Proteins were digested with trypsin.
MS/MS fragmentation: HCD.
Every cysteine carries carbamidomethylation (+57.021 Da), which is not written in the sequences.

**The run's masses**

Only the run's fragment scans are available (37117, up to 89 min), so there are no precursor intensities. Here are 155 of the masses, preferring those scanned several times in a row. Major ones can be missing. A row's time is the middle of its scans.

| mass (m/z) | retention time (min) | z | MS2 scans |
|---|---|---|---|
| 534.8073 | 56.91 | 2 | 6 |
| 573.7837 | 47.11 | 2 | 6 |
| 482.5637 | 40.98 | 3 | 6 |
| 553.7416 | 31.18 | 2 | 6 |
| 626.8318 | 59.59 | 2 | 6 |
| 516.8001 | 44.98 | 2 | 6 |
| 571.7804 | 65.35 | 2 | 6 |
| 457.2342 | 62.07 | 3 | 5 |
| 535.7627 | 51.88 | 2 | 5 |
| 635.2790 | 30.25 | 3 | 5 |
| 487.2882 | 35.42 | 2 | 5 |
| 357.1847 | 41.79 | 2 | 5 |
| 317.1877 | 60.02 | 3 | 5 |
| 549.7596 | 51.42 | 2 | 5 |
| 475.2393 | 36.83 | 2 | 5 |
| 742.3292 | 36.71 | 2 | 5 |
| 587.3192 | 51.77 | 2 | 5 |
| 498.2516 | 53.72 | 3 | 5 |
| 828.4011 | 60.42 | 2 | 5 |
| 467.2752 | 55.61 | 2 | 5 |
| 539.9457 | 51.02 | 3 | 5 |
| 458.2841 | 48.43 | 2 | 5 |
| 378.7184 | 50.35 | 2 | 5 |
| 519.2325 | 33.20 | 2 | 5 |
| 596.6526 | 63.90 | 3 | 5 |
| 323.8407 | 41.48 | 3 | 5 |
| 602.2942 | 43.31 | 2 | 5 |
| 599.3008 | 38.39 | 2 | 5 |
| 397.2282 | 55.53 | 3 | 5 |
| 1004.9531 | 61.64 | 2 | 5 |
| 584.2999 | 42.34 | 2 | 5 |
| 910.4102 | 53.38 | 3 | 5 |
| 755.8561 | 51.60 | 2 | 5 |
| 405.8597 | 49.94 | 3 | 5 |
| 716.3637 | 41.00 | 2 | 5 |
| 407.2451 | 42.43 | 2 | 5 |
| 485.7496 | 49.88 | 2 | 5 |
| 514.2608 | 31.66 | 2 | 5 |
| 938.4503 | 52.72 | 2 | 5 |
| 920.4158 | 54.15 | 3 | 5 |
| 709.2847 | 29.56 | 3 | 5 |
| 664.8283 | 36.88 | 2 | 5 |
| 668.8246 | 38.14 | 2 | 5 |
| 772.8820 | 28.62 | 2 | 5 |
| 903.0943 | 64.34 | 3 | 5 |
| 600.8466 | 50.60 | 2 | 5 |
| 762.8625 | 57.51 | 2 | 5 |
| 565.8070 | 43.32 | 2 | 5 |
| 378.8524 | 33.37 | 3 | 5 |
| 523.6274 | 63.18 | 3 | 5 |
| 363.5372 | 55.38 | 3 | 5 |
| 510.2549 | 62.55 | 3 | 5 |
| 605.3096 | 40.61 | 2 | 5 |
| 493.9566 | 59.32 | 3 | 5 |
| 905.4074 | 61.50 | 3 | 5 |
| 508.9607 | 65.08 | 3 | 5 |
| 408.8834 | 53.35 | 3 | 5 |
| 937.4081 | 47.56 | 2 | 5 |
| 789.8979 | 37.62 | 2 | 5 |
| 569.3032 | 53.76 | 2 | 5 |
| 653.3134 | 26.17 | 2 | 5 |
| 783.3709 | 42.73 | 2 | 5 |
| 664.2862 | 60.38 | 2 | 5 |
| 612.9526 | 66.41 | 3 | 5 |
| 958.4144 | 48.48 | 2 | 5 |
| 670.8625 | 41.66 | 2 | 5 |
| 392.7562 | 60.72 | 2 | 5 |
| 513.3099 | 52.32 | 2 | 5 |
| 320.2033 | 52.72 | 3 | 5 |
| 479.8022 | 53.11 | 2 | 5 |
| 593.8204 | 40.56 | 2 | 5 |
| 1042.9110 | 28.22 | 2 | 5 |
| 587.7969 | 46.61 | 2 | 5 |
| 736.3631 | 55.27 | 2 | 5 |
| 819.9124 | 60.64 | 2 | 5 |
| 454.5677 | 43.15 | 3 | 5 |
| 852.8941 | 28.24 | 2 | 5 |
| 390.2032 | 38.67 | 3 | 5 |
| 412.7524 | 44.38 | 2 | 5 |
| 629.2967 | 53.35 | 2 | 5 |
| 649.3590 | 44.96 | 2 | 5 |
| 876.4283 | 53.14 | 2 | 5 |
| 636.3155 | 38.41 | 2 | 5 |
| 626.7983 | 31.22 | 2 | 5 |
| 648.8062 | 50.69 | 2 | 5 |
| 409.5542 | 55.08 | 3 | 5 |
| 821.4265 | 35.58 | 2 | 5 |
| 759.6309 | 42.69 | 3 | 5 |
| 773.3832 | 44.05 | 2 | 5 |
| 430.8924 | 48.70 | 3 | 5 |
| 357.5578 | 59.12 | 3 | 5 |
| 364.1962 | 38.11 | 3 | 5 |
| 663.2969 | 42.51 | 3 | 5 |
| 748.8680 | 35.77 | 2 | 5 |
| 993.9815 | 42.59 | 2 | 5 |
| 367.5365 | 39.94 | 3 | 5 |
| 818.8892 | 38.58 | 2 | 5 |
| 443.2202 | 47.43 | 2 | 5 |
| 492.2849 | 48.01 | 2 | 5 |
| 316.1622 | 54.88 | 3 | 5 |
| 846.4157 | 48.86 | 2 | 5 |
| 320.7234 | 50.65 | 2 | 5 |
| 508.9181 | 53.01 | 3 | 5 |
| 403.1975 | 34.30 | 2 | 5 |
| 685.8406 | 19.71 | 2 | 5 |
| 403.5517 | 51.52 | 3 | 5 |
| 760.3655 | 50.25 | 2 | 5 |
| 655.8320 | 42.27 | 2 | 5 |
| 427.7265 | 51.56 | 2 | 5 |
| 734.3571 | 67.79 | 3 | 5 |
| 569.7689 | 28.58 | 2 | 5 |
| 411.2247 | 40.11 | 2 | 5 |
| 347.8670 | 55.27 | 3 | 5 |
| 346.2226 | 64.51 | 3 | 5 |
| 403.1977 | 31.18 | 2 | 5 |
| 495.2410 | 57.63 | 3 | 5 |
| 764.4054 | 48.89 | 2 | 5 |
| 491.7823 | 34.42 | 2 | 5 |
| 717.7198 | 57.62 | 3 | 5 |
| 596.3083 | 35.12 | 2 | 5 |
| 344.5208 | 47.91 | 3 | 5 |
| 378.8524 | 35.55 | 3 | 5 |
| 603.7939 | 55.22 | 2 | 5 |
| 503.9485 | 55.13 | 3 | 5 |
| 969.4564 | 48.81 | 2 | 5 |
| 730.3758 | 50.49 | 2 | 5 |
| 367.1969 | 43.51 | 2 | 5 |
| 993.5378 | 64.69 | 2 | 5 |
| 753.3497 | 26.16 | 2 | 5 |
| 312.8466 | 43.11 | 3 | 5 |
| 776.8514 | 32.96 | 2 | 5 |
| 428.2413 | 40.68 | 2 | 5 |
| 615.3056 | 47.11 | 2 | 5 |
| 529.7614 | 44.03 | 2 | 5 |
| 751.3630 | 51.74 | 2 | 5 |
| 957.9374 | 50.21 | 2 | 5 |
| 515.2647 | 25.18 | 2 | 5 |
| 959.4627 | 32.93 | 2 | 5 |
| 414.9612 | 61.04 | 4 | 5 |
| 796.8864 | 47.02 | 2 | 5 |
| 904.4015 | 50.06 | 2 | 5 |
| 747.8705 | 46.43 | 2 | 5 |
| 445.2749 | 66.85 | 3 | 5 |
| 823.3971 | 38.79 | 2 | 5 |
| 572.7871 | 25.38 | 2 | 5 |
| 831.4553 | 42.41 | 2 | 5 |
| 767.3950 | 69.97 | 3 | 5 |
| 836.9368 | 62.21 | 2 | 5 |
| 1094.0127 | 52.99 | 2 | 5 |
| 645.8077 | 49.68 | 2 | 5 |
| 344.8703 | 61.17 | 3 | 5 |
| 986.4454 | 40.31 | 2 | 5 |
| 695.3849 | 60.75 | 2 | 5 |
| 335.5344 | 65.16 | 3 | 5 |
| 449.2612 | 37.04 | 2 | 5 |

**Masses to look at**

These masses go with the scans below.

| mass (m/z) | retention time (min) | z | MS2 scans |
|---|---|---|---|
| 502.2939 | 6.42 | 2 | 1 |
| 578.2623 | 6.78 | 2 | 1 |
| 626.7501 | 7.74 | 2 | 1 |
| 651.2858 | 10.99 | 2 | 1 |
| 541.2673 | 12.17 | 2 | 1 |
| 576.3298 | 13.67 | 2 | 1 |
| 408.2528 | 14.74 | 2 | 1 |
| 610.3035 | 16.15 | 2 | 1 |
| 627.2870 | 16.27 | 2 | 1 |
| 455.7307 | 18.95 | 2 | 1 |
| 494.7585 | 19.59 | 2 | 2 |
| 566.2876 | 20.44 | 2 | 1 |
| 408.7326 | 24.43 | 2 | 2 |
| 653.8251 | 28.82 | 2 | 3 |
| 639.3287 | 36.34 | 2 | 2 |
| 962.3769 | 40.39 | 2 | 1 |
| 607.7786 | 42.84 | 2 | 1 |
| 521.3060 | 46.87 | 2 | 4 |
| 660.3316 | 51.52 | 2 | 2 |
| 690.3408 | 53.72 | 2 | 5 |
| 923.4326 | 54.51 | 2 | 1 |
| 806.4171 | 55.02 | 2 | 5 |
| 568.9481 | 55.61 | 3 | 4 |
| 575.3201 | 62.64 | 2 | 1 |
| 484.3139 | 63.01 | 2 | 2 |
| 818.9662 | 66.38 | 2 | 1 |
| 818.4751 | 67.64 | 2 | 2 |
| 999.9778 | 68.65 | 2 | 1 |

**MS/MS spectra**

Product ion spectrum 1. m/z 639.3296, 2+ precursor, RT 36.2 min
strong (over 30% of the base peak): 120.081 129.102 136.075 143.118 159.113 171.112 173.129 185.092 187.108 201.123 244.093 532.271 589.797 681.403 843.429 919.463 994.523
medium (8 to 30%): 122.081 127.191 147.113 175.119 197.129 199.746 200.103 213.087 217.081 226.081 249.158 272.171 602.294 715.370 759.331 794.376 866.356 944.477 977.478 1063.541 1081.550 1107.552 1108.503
Explained peaks: 175.12 -> y1 +R; 272.17 -> y2 +P; 602.29 -> y5 +ESN; 715.37 -> y6 +L; 843.43 -> y7 +Q; 944.48 -> y8 +T; 1107.55 -> y9 +Y; 171.11 -> b2 +AV; 143.12 -> a2; 136.08 -> imm Y
Possible sequences:
* AVYTQLESNPR	very strong

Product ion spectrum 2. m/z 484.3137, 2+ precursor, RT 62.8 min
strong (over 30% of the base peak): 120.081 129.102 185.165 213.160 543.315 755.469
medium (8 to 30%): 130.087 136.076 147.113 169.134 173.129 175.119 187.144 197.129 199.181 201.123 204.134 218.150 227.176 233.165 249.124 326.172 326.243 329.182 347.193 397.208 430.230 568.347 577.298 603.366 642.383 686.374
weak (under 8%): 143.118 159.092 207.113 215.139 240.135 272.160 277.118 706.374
Explained peaks: 147.11 -> y1 +K; 218.15 -> y2 +A; 347.19 -> y3 +E; 543.32 -> y5 +PV; 272.16 -> y5 2+; 642.38 -> y6 +V; 755.47 -> y7 +L; 213.16 -> b2 +VL; 326.24 -> b3 +L; 129.10 -> y1-H2O; 130.09 -> y1-NH3; 201.12 -> y2-NH3; 329.18 -> y3-H2O; 185.17 -> a2; 169.13 -> VP-CO internal; 197.13 -> VP internal; 199.18 -> LL-CO internal; 227.18 -> LL internal; 326.17 -> PVE internal; 397.21 -> PVEA internal
Possible sequences:
* VLLVPVEAK	very strong

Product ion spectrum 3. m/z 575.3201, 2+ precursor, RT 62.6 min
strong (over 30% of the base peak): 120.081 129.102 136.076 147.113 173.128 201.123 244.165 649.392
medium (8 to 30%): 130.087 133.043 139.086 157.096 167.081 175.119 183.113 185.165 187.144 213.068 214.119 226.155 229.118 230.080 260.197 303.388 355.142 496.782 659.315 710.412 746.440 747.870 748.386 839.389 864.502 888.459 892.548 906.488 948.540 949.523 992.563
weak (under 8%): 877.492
Explained peaks: 147.11 -> y1 +K; 244.17 -> y2 +P; 892.55 -> y8; 355.14 -> b3 +CPP; 129.10 -> y1-H2O; 130.09 -> y1-NH3; 226.16 -> y2-H2O; 888.46 -> b8-H2O; 133.04 -> a1; 649.39 -> PPLILD internal
Possible sequences:
* CPPPLILDPK	strong

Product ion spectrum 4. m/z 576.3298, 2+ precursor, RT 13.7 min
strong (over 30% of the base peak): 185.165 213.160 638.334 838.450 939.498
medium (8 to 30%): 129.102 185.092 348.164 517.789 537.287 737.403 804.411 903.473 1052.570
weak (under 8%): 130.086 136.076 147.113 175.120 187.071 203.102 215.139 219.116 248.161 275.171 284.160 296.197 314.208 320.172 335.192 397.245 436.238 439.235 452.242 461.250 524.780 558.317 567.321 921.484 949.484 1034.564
Explained peaks: 147.11 -> y1 +K; 248.16 -> y2 +T; 335.19 -> y3 +S; 436.24 -> y4 +T; 537.29 -> y5 +T; 638.33 -> y6 +T; 737.40 -> y7 +V; 838.45 -> y8 +T; 939.50 -> y9 +T; 213.16 -> b2 +VL; 314.21 -> b3 +T; 129.10 -> y1-H2O; 130.09 -> y1-NH3; 921.48 -> y9-H2O; 461.25 -> y9-H2O 2+; 1034.56 -> y10-H2O; 517.79 -> y10-H2O 2+; 296.20 -> b3-H2O; 397.25 -> b4-H2O; 185.17 -> a2; 567.32 -> parent-H2O 2+; 185.09 -> TT-H2O internal; 203.10 -> TT internal; 215.14 -> LT internal
Possible sequences:
* VLTTVTTTSTK	very strong

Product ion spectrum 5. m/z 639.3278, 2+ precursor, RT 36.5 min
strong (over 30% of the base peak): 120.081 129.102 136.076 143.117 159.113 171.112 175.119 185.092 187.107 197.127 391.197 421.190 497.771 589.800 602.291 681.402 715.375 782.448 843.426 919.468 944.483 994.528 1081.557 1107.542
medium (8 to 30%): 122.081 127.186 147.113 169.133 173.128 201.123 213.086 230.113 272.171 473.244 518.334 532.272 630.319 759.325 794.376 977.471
The same precursor as scan 1 and at about the same time. The peaks in common include scan 1's b2, y1, y2, y5, y6, y7, y8 and y9.
Explained peaks: 175.12 -> y1 +R; 272.17 -> y2 +P; 473.24 -> y4 +SN; 602.29 -> y5 +E; 715.38 -> y6 +L; 843.43 -> y7 +Q; 944.48 -> y8 +T; 1107.54 -> y9 +Y; 171.11 -> b2 +AV; 143.12 -> a2; 630.32 -> parent-H2O 2+; 136.08 -> imm Y
Possible sequences:
* AVYTQLESNPR	very strong

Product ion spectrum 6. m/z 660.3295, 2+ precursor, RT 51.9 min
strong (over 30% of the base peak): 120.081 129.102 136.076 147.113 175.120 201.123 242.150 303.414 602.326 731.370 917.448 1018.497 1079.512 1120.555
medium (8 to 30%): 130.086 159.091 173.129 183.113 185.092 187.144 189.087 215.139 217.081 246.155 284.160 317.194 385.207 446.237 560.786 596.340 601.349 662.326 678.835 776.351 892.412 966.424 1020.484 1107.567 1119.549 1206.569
Explained peaks: 175.12 -> y1 +R; 246.16 -> y2 +A; 317.19 -> y3 +A; 446.24 -> y4 +E; 602.33 -> y6 +GV; 731.37 -> y7 +E; 917.45 -> y8 +W; 1018.50 -> y9 +T; 1119.55 -> y10 +T; 1206.57 -> y11 +S; 201.12 -> b2 +LS; 183.11 -> b2-H2O; 284.16 -> b3-H2O; 385.21 -> b4-H2O; 173.13 -> a2; 189.09 -> ST internal; 159.09 -> imm W; 1120.56 -> y10 isotope
Possible sequences:
* LSTTWEGVEAAR	strong

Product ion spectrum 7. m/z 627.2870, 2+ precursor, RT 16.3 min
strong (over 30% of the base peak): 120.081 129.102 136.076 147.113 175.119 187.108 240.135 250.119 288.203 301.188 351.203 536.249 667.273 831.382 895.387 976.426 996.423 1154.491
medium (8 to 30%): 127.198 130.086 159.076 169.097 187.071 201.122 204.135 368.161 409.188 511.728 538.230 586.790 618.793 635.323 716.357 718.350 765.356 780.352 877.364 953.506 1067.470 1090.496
Explained peaks: 175.12 -> y1 +R; 409.19 -> y3 +SM[Oxidation]; 538.23 -> y4 +E; 667.27 -> y5 +E; 780.35 -> y6 +I; 895.39 -> y7 +D; 996.42 -> y8 +T; 1067.47 -> y9 +A; 1154.49 -> y10 +S; 187.11 -> b2 +VS; 716.36 -> b7; 831.38 -> y7-CH4SO; 877.36 -> y7-H2O; 1090.50 -> y10-CH4SO; 169.10 -> b2-H2O; 240.14 -> b3-H2O
Possible sequences:
* VSATDIEESM[Oxidation]R	very strong

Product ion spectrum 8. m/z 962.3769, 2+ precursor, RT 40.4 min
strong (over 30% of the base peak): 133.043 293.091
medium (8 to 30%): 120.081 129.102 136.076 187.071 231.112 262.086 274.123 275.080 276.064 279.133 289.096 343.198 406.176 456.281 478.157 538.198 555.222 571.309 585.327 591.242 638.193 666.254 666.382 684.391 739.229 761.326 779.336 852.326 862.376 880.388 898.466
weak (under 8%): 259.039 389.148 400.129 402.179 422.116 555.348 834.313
Explained peaks: 293.09 -> y2 +CN; 406.18 -> y3 +L; 538.20 -> b4; 666.25 -> b5 +Q; 779.34 -> b6 +I; 880.39 -> b7 +T; 275.08 -> y2-H2O; 276.06 -> y2-NH3; 389.15 -> y3-NH3; 231.11 -> b2-H2O; 761.33 -> b6-H2O; 862.38 -> b7-H2O; 343.20 -> QIT internal; 402.18 -> CQI internal; 422.12 -> TCC internal; 478.16 -> CTTD internal; 120.08 -> imm F; 133.04 -> imm C(cam)
Possible sequences:
* FTECQITCCTTDLCN picked at isotope +1	strong

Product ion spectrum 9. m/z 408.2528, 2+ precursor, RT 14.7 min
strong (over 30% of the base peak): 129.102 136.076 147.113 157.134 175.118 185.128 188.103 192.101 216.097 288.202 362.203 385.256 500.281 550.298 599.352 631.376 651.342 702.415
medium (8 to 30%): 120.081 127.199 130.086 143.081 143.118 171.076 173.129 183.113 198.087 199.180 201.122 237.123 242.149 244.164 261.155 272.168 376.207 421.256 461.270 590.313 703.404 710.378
Explained peaks: nothing assigned
Possible sequences: no reliable match

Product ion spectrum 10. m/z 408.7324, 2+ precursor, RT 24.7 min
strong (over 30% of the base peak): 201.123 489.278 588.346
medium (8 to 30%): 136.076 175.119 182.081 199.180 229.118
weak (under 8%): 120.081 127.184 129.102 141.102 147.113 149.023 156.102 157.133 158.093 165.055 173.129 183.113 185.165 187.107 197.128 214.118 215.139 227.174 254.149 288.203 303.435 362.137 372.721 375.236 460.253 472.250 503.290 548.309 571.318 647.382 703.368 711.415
Explained peaks: nothing assigned
Possible sequences: not identified

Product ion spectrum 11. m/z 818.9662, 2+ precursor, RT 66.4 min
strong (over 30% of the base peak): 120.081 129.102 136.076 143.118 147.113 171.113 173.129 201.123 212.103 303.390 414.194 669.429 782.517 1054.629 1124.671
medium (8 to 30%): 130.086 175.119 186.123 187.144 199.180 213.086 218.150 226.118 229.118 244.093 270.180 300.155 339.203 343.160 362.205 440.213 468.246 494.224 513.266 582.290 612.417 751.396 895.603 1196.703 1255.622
Explained peaks: 147.11 -> y1 +K; 218.15 -> y2 +A; 612.42 -> y6; 669.43 -> y7 +G; 782.52 -> y8 +I; 895.60 -> y9 +I; 1124.67 -> y11 +NN[Deamidated]; 171.11 -> b2 +AV; 300.16 -> b3 +E; 414.19 -> b4 +N; 513.27 -> b5 +V; 129.10 -> y1-H2O; 130.09 -> y1-NH3; 201.12 -> y2-NH3; 143.12 -> a2; 226.12 -> GPA internal; 229.12 -> VE internal; 244.09 -> EN internal; 339.20 -> IGPA internal; 343.16 -> VEN internal
Possible sequences:
* AVENVNN[Deamidated]IIGPALIAK	weak
* AVENVN[Deamidated]NIIGPALIAK	weak
Too few site-determining ions to place the modification firmly.

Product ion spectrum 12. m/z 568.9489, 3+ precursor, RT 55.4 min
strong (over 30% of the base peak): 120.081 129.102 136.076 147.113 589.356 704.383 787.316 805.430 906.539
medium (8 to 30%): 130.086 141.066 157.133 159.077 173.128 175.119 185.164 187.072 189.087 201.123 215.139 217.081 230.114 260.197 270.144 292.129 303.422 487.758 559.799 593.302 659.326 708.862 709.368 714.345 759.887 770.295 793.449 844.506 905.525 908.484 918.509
Explained peaks: 147.11 -> y1 +K; 260.20 -> y2 +L; 589.36 -> y5 +SEI; 704.38 -> y6 +D; 805.43 -> y7 +T; 918.51 -> y8 +I; 759.89 -> y14 2+; 187.07 -> b2 +AD; 787.32 -> b8; 129.10 -> y1-H2O; 130.09 -> y1-NH3; 770.30 -> b8-NH3; 159.08 -> a2; 189.09 -> TD-CO internal; 215.14 -> IT internal; 217.08 -> TD internal
Possible sequences:
* ADDNKDGAITDSEILK	strong

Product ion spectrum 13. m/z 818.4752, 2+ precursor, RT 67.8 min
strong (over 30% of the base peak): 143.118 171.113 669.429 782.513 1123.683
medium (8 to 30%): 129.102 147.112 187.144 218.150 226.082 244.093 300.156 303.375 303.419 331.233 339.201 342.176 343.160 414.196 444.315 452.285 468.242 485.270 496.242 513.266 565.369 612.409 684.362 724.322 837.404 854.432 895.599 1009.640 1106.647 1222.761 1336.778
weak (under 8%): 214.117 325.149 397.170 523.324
Explained peaks: 147.11 -> y1 +K; 218.15 -> y2 +A; 331.23 -> y3 +I; 444.32 -> y4 +L; 612.41 -> y6 +PA; 669.43 -> y7 +G; 782.51 -> y8 +I; 895.60 -> y9 +I; 1009.64 -> y10 +N; 1123.68 -> y11 +N; 1222.76 -> y12 +V; 171.11 -> b2 +AV; 300.16 -> b3 +E; 414.20 -> b4 +N; 513.27 -> b5 +V; 854.43 -> b8 +NNI; 129.10 -> y1-H2O; 1106.65 -> y11-NH3; 397.17 -> b4-NH3; 496.24 -> b5-NH3; 724.32 -> b7-NH3; 837.40 -> b8-NH3; 143.12 -> a2; 485.27 -> a5; 214.12 -> NV internal; 226.08 -> EN-H2O internal; 244.09 -> EN internal; 325.15 -> VEN-H2O internal; 339.20 -> IGPA internal; 342.18 -> NNI internal; 343.16 -> VEN internal
Possible sequences:
* AVENVNNIIGPALIAK	very strong

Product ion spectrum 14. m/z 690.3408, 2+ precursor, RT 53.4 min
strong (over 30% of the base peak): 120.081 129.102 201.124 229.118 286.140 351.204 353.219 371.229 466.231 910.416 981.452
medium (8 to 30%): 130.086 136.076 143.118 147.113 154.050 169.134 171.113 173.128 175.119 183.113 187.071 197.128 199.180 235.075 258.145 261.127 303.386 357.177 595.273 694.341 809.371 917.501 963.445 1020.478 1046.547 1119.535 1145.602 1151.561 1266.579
Explained peaks: 147.11 -> y1 +K; 917.50 -> y9; 1046.55 -> y10 +E; 1145.60 -> y11 +V; 235.08 -> b2 +SM[Oxidation]; 129.10 -> y1-H2O; 130.09 -> y1-NH3
Possible sequences:
* SM[Oxidation]VEAVDLISDGK	moderate
Probable co-eluting peptide: IGSLGEEDFPTSK/2 at m/z 690.34, with 171.11 -> b2; 258.15 -> b3; 371.23 -> b4; 694.34 -> y6; 1266.58 -> y12

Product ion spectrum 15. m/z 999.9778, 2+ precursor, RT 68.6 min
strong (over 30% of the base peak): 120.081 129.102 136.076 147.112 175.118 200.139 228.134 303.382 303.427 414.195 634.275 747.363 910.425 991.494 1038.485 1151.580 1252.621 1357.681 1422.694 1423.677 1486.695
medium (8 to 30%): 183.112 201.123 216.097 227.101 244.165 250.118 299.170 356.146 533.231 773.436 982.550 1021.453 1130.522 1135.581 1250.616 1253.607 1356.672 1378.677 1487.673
Explained peaks: 175.12 -> y1 +R; 533.23 -> y4 +NED; 634.28 -> y5 +T; 747.36 -> y6 +I; 910.43 -> y7 +Y; 1038.49 -> y8 +Q; 1151.58 -> y9 +I; 1252.62 -> y10 +T; 1486.70 -> y12 +SM[Oxidation]; 228.13 -> b2 +NL; 299.17 -> b3 +A; 414.20 -> b4 +D; 1021.45 -> y8-NH3; 1422.69 -> y12-CH4SO; 200.14 -> a2; 216.10 -> TN internal; 136.08 -> imm Y
Possible sequences:
* NLADVSM[Oxidation]TIQYITNEDR	very strong

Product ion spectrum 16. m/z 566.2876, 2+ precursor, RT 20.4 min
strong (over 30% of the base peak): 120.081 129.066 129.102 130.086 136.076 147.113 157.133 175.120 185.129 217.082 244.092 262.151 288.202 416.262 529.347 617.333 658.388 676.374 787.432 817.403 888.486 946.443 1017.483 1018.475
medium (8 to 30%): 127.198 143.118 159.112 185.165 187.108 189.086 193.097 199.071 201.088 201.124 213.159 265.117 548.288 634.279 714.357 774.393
Explained peaks: 175.12 -> y1 +R; 288.20 -> y2 +L; 416.26 -> y3 +Q; 529.35 -> y4 +L; 658.39 -> y5 +E; 787.43 -> y6 +E; 888.49 -> y7 +T; 129.07 -> b2 +AG; 244.09 -> b3 +D
Possible sequences:
* AGDTEELQLR	very strong

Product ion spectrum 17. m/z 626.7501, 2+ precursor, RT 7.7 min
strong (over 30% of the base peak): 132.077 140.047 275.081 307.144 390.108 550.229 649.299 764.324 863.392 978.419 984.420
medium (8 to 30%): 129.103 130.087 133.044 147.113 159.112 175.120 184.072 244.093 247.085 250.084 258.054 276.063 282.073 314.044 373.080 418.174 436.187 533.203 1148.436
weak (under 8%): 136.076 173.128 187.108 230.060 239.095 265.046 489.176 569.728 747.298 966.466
Explained peaks: 147.11 -> y1 +K; 307.14 -> y2 +C; 436.19 -> y3 +E; 550.23 -> y4 +N; 649.30 -> y5 +V; 764.32 -> y6 +D; 863.39 -> y7 +V; 978.42 -> y8 +D; 569.73 -> y9 2+ +C; 275.08 -> b2 +NC; 390.11 -> b3 +D; 489.18 -> b4 +V; 129.10 -> y1-H2O; 130.09 -> y1-NH3; 418.17 -> y3-H2O; 533.20 -> y4-NH3; 747.30 -> y6-NH3; 258.05 -> b2-NH3; 373.08 -> b3-NH3; 247.09 -> a2; 244.09 -> NE internal; 276.06 -> CD internal; 133.04 -> imm C(cam)
Possible sequences:
* NCDVDVNECK	very strong

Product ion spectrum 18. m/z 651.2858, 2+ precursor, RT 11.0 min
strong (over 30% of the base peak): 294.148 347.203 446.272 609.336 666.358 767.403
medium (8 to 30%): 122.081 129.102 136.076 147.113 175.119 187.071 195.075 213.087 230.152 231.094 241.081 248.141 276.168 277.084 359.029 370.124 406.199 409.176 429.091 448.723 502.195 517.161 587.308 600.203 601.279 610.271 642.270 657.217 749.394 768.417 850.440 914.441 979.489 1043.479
Explained peaks: 175.12 -> y1 +R; 276.17 -> y2 +T; 347.20 -> y3 +A; 446.27 -> y4 +V; 609.34 -> y5 +Y; 666.36 -> y6 +G; 767.40 -> y7 +T; 914.44 -> y8 +M[Oxidation]; 1043.48 -> y9 +E; 749.39 -> y7-H2O; 850.44 -> y8-CH4SO; 448.72 -> y8-H2O 2+; 979.49 -> y9-CH4SO; 241.08 -> b2-H2O; 370.12 -> b3-H2O; 517.16 -> b4-H2O; 231.09 -> a2; 277.08 -> EM[Oxidation] internal; 136.08 -> imm Y
Possible sequences:
* EEEM[Oxidation]TGYVATR	very strong

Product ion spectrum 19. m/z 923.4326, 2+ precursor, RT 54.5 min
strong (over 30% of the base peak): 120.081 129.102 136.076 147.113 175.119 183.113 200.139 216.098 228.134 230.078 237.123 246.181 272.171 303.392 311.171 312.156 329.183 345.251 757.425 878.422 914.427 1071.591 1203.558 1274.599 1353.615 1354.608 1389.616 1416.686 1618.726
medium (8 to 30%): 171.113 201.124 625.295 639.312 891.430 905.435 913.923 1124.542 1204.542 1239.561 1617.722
Explained peaks: 147.11 -> y1 +K; 246.18 -> y2 +V; 345.25 -> y3 +V; 1124.54 -> y10; 1239.56 -> y11 +D; 1353.62 -> y12 +N; 1617.72 -> y14 +TY; 228.13 -> b2 +QV; 329.18 -> b3 +T; 129.10 -> y1-H2O; 891.43 -> y8-NH3; 311.17 -> b3-H2O; 312.16 -> b3-NH3; 200.14 -> a2; 913.92 -> parent-H2O 2+; 914.43 -> parent-NH3 2+; 183.11 -> VT-H2O internal; 201.12 -> VT internal; 230.08 -> ND internal; 120.08 -> imm F; 136.08 -> imm Y; 1354.61 -> y12 isotope; 1618.73 -> y14 isotope
Possible sequences:
* QVTYNDDTDDFSVVVK picked at isotope +1	moderate
* QVTYDDDTDDFSVVVK	very weak
Different peptides fit this precursor.

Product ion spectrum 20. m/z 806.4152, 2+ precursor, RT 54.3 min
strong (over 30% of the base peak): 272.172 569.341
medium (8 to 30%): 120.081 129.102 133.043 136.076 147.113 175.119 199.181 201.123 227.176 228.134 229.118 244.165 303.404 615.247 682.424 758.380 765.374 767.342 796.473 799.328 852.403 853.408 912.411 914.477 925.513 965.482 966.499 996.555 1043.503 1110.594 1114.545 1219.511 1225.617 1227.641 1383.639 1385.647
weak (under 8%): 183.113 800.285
Explained peaks: 175.12 -> y1 +R; 272.17 -> y2 +P; 569.34 -> y5 +PSI; 682.42 -> y6 +I; 796.47 -> y7 +N; 925.51 -> y8 +E; 996.56 -> y9 +A; 1110.59 -> y10 +N; 1225.62 -> y11 +D; 1385.65 -> y12 +C; 227.18 -> b2 +II; 799.33 -> b7-NH3; 199.18 -> a2; 183.11 -> SI-H2O internal; 201.12 -> SI internal; 228.13 -> NI internal; 133.04 -> imm C(cam)
Possible sequences:
* IICDNAENIPSIPR	very strong

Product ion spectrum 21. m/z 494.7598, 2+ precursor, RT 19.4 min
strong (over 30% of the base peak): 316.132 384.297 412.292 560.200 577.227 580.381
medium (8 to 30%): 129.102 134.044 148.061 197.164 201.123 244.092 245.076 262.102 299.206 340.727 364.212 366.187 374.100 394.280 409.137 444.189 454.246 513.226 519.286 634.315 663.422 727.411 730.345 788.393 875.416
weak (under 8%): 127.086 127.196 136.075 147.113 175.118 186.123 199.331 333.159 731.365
Explained peaks: 134.04 -> y1 +D; 262.10 -> y2 +Q; 409.14 -> y3 +M[Oxidation]; 577.23 -> y5 +PA; 186.12 -> b2 +KG; 299.21 -> b3 +L; 412.29 -> b4 +I; 580.38 -> b6 +PA; 727.41 -> b7 +M[Oxidation]; 364.21 -> b7 2+; 244.09 -> y2-H2O; 245.08 -> y2-NH3; 513.23 -> y5-CH4SO; 560.20 -> y5-NH3; 394.28 -> b4-H2O; 663.42 -> b7-CH4SO; 384.30 -> a4; 316.13 -> PAM[Oxidation] internal; 444.19 -> PAM[Oxidation]Q internal
Possible sequences:
* KGLIPAM[Oxidation]QD	very strong

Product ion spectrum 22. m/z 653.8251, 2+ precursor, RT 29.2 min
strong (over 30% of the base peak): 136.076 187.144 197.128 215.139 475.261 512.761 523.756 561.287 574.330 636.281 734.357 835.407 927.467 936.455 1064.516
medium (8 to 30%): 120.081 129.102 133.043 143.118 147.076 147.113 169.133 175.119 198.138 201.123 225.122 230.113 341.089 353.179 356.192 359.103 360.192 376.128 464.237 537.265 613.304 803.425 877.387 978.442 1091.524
Explained peaks: 175.12 -> y1 +R; 475.26 -> y5; 574.33 -> y6 +V; 734.36 -> y7 +C; 835.41 -> y8 +T; 936.46 -> y9 +T; 1064.52 -> y10 +Q; 523.76 -> y10-H2O 2+; 225.12 -> b2-H2O; 353.18 -> b3-H2O; 215.14 -> a2; 230.11 -> QT internal; 133.04 -> imm C(cam)
Possible sequences:
* EIQTTCVGGSVR	very strong

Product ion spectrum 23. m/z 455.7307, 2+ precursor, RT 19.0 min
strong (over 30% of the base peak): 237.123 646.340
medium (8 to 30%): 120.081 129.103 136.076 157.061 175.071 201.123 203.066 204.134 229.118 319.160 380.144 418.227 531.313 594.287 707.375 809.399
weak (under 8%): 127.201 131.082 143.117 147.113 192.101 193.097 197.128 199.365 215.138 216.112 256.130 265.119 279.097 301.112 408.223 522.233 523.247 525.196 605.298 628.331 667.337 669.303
Explained peaks: 147.11 -> y1 +K; 204.13 -> y2 +G; 319.16 -> y3 +D; 418.23 -> y4 +V; 531.31 -> y5 +L; 646.34 -> y6 +D; 809.40 -> y7 +Y; 265.12 -> b2 +TY; 380.14 -> b3 +D; 129.10 -> y1-H2O; 628.33 -> y6-H2O; 237.12 -> a2; 201.12 -> DL-CO internal; 229.12 -> DL internal; 279.10 -> YD internal; 136.08 -> imm Y
Possible sequences:
* TYDLVDGK	very strong
Probable co-eluting peptide: SDIADNFK/2 at m/z 455.22, with 203.07 -> b2; 408.22 -> y3; 523.25 -> y4; 594.29 -> y5; 707.38 -> y6

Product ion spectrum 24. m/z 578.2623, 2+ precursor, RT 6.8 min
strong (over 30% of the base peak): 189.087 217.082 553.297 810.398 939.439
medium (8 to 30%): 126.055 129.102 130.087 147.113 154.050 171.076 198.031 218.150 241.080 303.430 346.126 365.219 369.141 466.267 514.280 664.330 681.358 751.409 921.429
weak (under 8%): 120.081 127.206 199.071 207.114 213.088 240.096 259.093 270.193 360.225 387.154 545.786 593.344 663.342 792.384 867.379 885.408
Explained peaks: 147.11 -> y1 +K; 218.15 -> y2 +A; 365.22 -> y3 +F; 466.27 -> y4 +T; 553.30 -> y5 +S; 681.36 -> y6 +Q; 810.40 -> y7 +E; 939.44 -> y8 +E; 217.08 -> b2 +SE; 346.13 -> b3 +E; 129.10 -> y1-H2O; 130.09 -> y1-NH3; 663.34 -> y6-H2O; 664.33 -> y6-NH3; 792.38 -> y7-H2O; 921.43 -> y8-H2O; 199.07 -> b2-H2O; 189.09 -> a2; 241.08 -> EE-H2O internal; 259.09 -> EE internal; 369.14 -> EEQ-H2O internal; 387.15 -> EEQ internal; 120.08 -> imm F
Possible sequences:
* SEEEQSTFAK	very strong

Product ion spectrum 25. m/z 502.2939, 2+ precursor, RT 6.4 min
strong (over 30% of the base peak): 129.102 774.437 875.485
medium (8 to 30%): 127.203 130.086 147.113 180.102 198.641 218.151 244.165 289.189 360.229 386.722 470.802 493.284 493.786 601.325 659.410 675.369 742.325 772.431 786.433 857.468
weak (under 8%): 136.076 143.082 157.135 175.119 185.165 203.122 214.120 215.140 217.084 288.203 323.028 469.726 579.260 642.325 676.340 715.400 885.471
Explained peaks: 147.11 -> y1 +K; 218.15 -> y2 +A; 289.19 -> y3 +A; 360.23 -> y4 +A; 659.41 -> y7 +SVL; 774.44 -> y8 +D; 875.49 -> y9 +T; 715.40 -> b7; 786.43 -> b8 +A; 857.47 -> b9 +A; 129.10 -> y1-H2O; 130.09 -> y1-NH3; 493.28 -> parent-H2O 2+; 493.79 -> parent-NH3 2+; 143.08 -> AA internal; 214.12 -> AAA internal; 217.08 -> TD internal
Possible sequences:
* KTDSVLAAAK	very strong

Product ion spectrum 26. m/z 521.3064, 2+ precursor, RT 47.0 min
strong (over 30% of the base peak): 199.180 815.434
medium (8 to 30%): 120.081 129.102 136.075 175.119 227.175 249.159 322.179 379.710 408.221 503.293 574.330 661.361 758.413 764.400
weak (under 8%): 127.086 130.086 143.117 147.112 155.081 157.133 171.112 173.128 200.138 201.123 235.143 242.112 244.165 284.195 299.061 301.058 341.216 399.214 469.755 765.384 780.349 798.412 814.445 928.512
Explained peaks: 175.12 -> y1 +R; 503.29 -> y4 +SLQ; 574.33 -> y5 +A; 661.36 -> y6 +S; 758.41 -> y7 +P; 379.71 -> y7 2+; 815.43 -> y8 +G; 408.22 -> y8 2+; 928.51 -> y9 +I; 227.18 -> b2 +LI; 284.20 -> b3 +G; 322.18 -> y6-H2O 2+; 798.41 -> y8-NH3; 399.21 -> y8-H2O 2+; 199.18 -> a2; 127.09 -> GP-CO internal; 143.12 -> IG-CO internal; 155.08 -> GP internal; 171.11 -> IG internal; 173.13 -> SL-CO internal; 201.12 -> SL internal; 242.11 -> GPS internal
Possible sequences:
* LIGPSASLQR	very strong

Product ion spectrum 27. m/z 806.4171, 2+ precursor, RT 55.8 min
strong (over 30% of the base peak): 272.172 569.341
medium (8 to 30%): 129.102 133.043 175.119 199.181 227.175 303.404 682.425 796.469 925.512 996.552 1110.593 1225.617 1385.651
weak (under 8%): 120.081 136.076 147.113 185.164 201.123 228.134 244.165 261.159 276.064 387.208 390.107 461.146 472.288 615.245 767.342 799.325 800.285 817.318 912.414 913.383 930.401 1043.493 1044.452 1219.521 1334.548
The same precursor as scan 20. Shared peaks include scan 20's y5, y6, y7, y8, y9, y10, y11 and y12.
Explained peaks: 175.12 -> y1 +R; 272.17 -> y2 +P; 472.29 -> y4 +SI; 569.34 -> y5 +P; 682.43 -> y6 +I; 796.47 -> y7 +N; 925.51 -> y8 +E; 996.55 -> y9 +A; 1110.59 -> y10 +N; 1225.62 -> y11 +D; 1385.65 -> y12 +C; 227.18 -> b2 +II; 387.21 -> b3 +C; 930.40 -> b8; 1043.49 -> b9 +I; 799.33 -> b7-NH3; 199.18 -> a2; 201.12 -> SI internal; 228.13 -> NI internal; 276.06 -> CD internal; 390.11 -> CDN internal; 461.15 -> CDNA internal; 133.04 -> imm C(cam)
Possible sequences:
* IICDNAENIPSIPR	strong

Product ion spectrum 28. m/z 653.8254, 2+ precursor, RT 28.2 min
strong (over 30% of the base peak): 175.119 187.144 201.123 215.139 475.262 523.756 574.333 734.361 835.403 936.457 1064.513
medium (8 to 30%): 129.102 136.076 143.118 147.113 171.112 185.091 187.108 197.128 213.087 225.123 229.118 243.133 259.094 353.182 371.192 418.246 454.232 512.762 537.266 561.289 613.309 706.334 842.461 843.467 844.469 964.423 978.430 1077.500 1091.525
Same precursor as scan 22. Recurring here: that scan's y1, y5, y6, y7, y8, y9 and y10.
Explained peaks: 175.12 -> y1 +R; 475.26 -> y5; 574.33 -> y6 +V; 734.36 -> y7 +C; 835.40 -> y8 +T; 936.46 -> y9 +T; 1064.51 -> y10 +Q; 243.13 -> b2 +EI; 371.19 -> b3 +Q; 523.76 -> y10-H2O 2+; 225.12 -> b2-H2O; 353.18 -> b3-H2O; 454.23 -> b4-H2O; 215.14 -> a2; 187.11 -> SV internal
Possible sequences:
* EIQTTCVGGSVR	very strong

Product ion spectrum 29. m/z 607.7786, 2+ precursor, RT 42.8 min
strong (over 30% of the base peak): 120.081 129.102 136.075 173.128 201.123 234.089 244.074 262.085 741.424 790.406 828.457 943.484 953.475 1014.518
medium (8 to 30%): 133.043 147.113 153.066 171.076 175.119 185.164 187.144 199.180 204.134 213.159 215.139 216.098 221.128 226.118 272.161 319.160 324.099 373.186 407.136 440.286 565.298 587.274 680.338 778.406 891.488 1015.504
Explained peaks: 147.11 -> y1 +K; 204.13 -> y2 +G; 319.16 -> y3 +D; 565.30 -> y5 +FV; 790.41 -> y7 +PQ; 953.48 -> y8 +Y; 262.09 -> b2 +CT; 129.10 -> y1-H2O; 244.07 -> b2-H2O; 407.14 -> b3-H2O; 133.04 -> a1; 234.09 -> a2; 373.19 -> PQF internal; 120.08 -> imm F; 136.08 -> imm Y
Possible sequences:
* CTYPQFVDGK	very strong

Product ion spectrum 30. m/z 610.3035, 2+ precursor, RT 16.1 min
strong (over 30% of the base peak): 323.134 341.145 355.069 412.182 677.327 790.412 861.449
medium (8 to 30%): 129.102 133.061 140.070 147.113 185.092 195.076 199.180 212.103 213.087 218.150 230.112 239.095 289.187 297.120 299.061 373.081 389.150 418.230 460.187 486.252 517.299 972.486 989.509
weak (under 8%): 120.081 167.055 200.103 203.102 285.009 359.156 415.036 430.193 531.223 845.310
Explained peaks: 147.11 -> y1 +K; 218.15 -> y2 +A; 289.19 -> y3 +A; 418.23 -> y4 +E; 517.30 -> y5 +V; 677.33 -> y6 +C; 790.41 -> y7 +I; 861.45 -> y8 +A; 989.51 -> y9 +Q; 359.16 -> b3 +ETQ; 430.19 -> b4 +A; 129.10 -> y1-H2O; 972.49 -> y9-NH3; 486.25 -> y9-H2O 2+; 213.09 -> b2-H2O; 341.15 -> b3-H2O; 412.18 -> b4-H2O; 203.10 -> a2; 200.10 -> QA internal; 212.10 -> TQ-H2O internal; 230.11 -> TQ internal; 389.15 -> CVE internal; 460.19 -> CVEA internal
Possible sequences:
* ETQAICVEAAK	very strong

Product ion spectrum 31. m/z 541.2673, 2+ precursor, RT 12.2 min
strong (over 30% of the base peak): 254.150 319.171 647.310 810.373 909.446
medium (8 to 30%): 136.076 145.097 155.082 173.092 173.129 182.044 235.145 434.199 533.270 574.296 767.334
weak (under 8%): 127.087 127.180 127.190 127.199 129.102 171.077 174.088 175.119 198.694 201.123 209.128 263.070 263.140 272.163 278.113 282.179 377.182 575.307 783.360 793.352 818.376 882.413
Explained peaks: 175.12 -> y1 +R; 319.17 -> y3 +GS; 434.20 -> y4 +D; 533.27 -> y5 +V; 647.31 -> y6 +N; 810.37 -> y7 +Y; 909.45 -> y8 +V; 173.09 -> b2 +AT; 272.16 -> b3 +V; 793.35 -> y7-NH3; 155.08 -> b2-H2O; 254.15 -> b3-H2O; 145.10 -> a2; 173.13 -> TV-CO internal; 201.12 -> TV internal; 235.15 -> VY-CO internal; 263.14 -> VY internal; 278.11 -> YN internal; 377.18 -> VYN internal; 136.08 -> imm Y
Possible sequences:
* ATVYNVDGSR	very strong

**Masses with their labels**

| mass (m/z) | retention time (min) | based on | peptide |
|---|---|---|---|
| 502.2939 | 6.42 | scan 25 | KTDSVLAAAK |
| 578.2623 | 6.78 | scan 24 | SEEEQSTFAK |
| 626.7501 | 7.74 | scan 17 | NCDVDVNECK |
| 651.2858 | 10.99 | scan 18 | EEEM[Oxidation]TGYVATR |
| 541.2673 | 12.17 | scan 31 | ATVYNVDGSR |
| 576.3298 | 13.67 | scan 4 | VLTTVTTTSTK |
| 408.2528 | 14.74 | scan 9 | unassigned |
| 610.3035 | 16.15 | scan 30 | ETQAICVEAAK |
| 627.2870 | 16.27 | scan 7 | VSATDIEESM[Oxidation]R |
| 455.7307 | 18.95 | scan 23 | TYDLVDGK |
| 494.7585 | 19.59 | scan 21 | KGLIPAM[Oxidation]QD |
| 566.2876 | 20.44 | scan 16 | AGDTEELQLR |
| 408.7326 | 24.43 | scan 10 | unassigned |
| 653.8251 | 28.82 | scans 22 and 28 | EIQTTCVGGSVR |
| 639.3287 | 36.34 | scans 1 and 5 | AVYTQLESNPR |
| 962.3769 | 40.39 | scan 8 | FTECQITCCTTDLCN picked at isotope +1 |
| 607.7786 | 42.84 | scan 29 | CTYPQFVDGK |
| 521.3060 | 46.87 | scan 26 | LIGPSASLQR |
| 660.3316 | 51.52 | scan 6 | LSTTWEGVEAAR |
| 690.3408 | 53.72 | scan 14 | SM[Oxidation]VEAVDLISDGK (uncertain) |
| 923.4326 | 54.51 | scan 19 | QVTYNDDTDDFSVVVK picked at isotope +1 (uncertain) |
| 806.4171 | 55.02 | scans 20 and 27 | IICDNAENIPSIPR |
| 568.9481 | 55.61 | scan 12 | ADDNKDGAITDSEILK |
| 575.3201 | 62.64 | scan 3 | CPPPLILDPK |
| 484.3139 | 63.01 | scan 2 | VLLVPVEAK |
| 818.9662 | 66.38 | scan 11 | AVENVNN[Deamidated]IIGPALIAK (site uncertain) |
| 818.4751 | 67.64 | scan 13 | AVENVNNIIGPALIAK |
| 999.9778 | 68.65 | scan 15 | NLADVSM[Oxidation]TIQYITNEDR |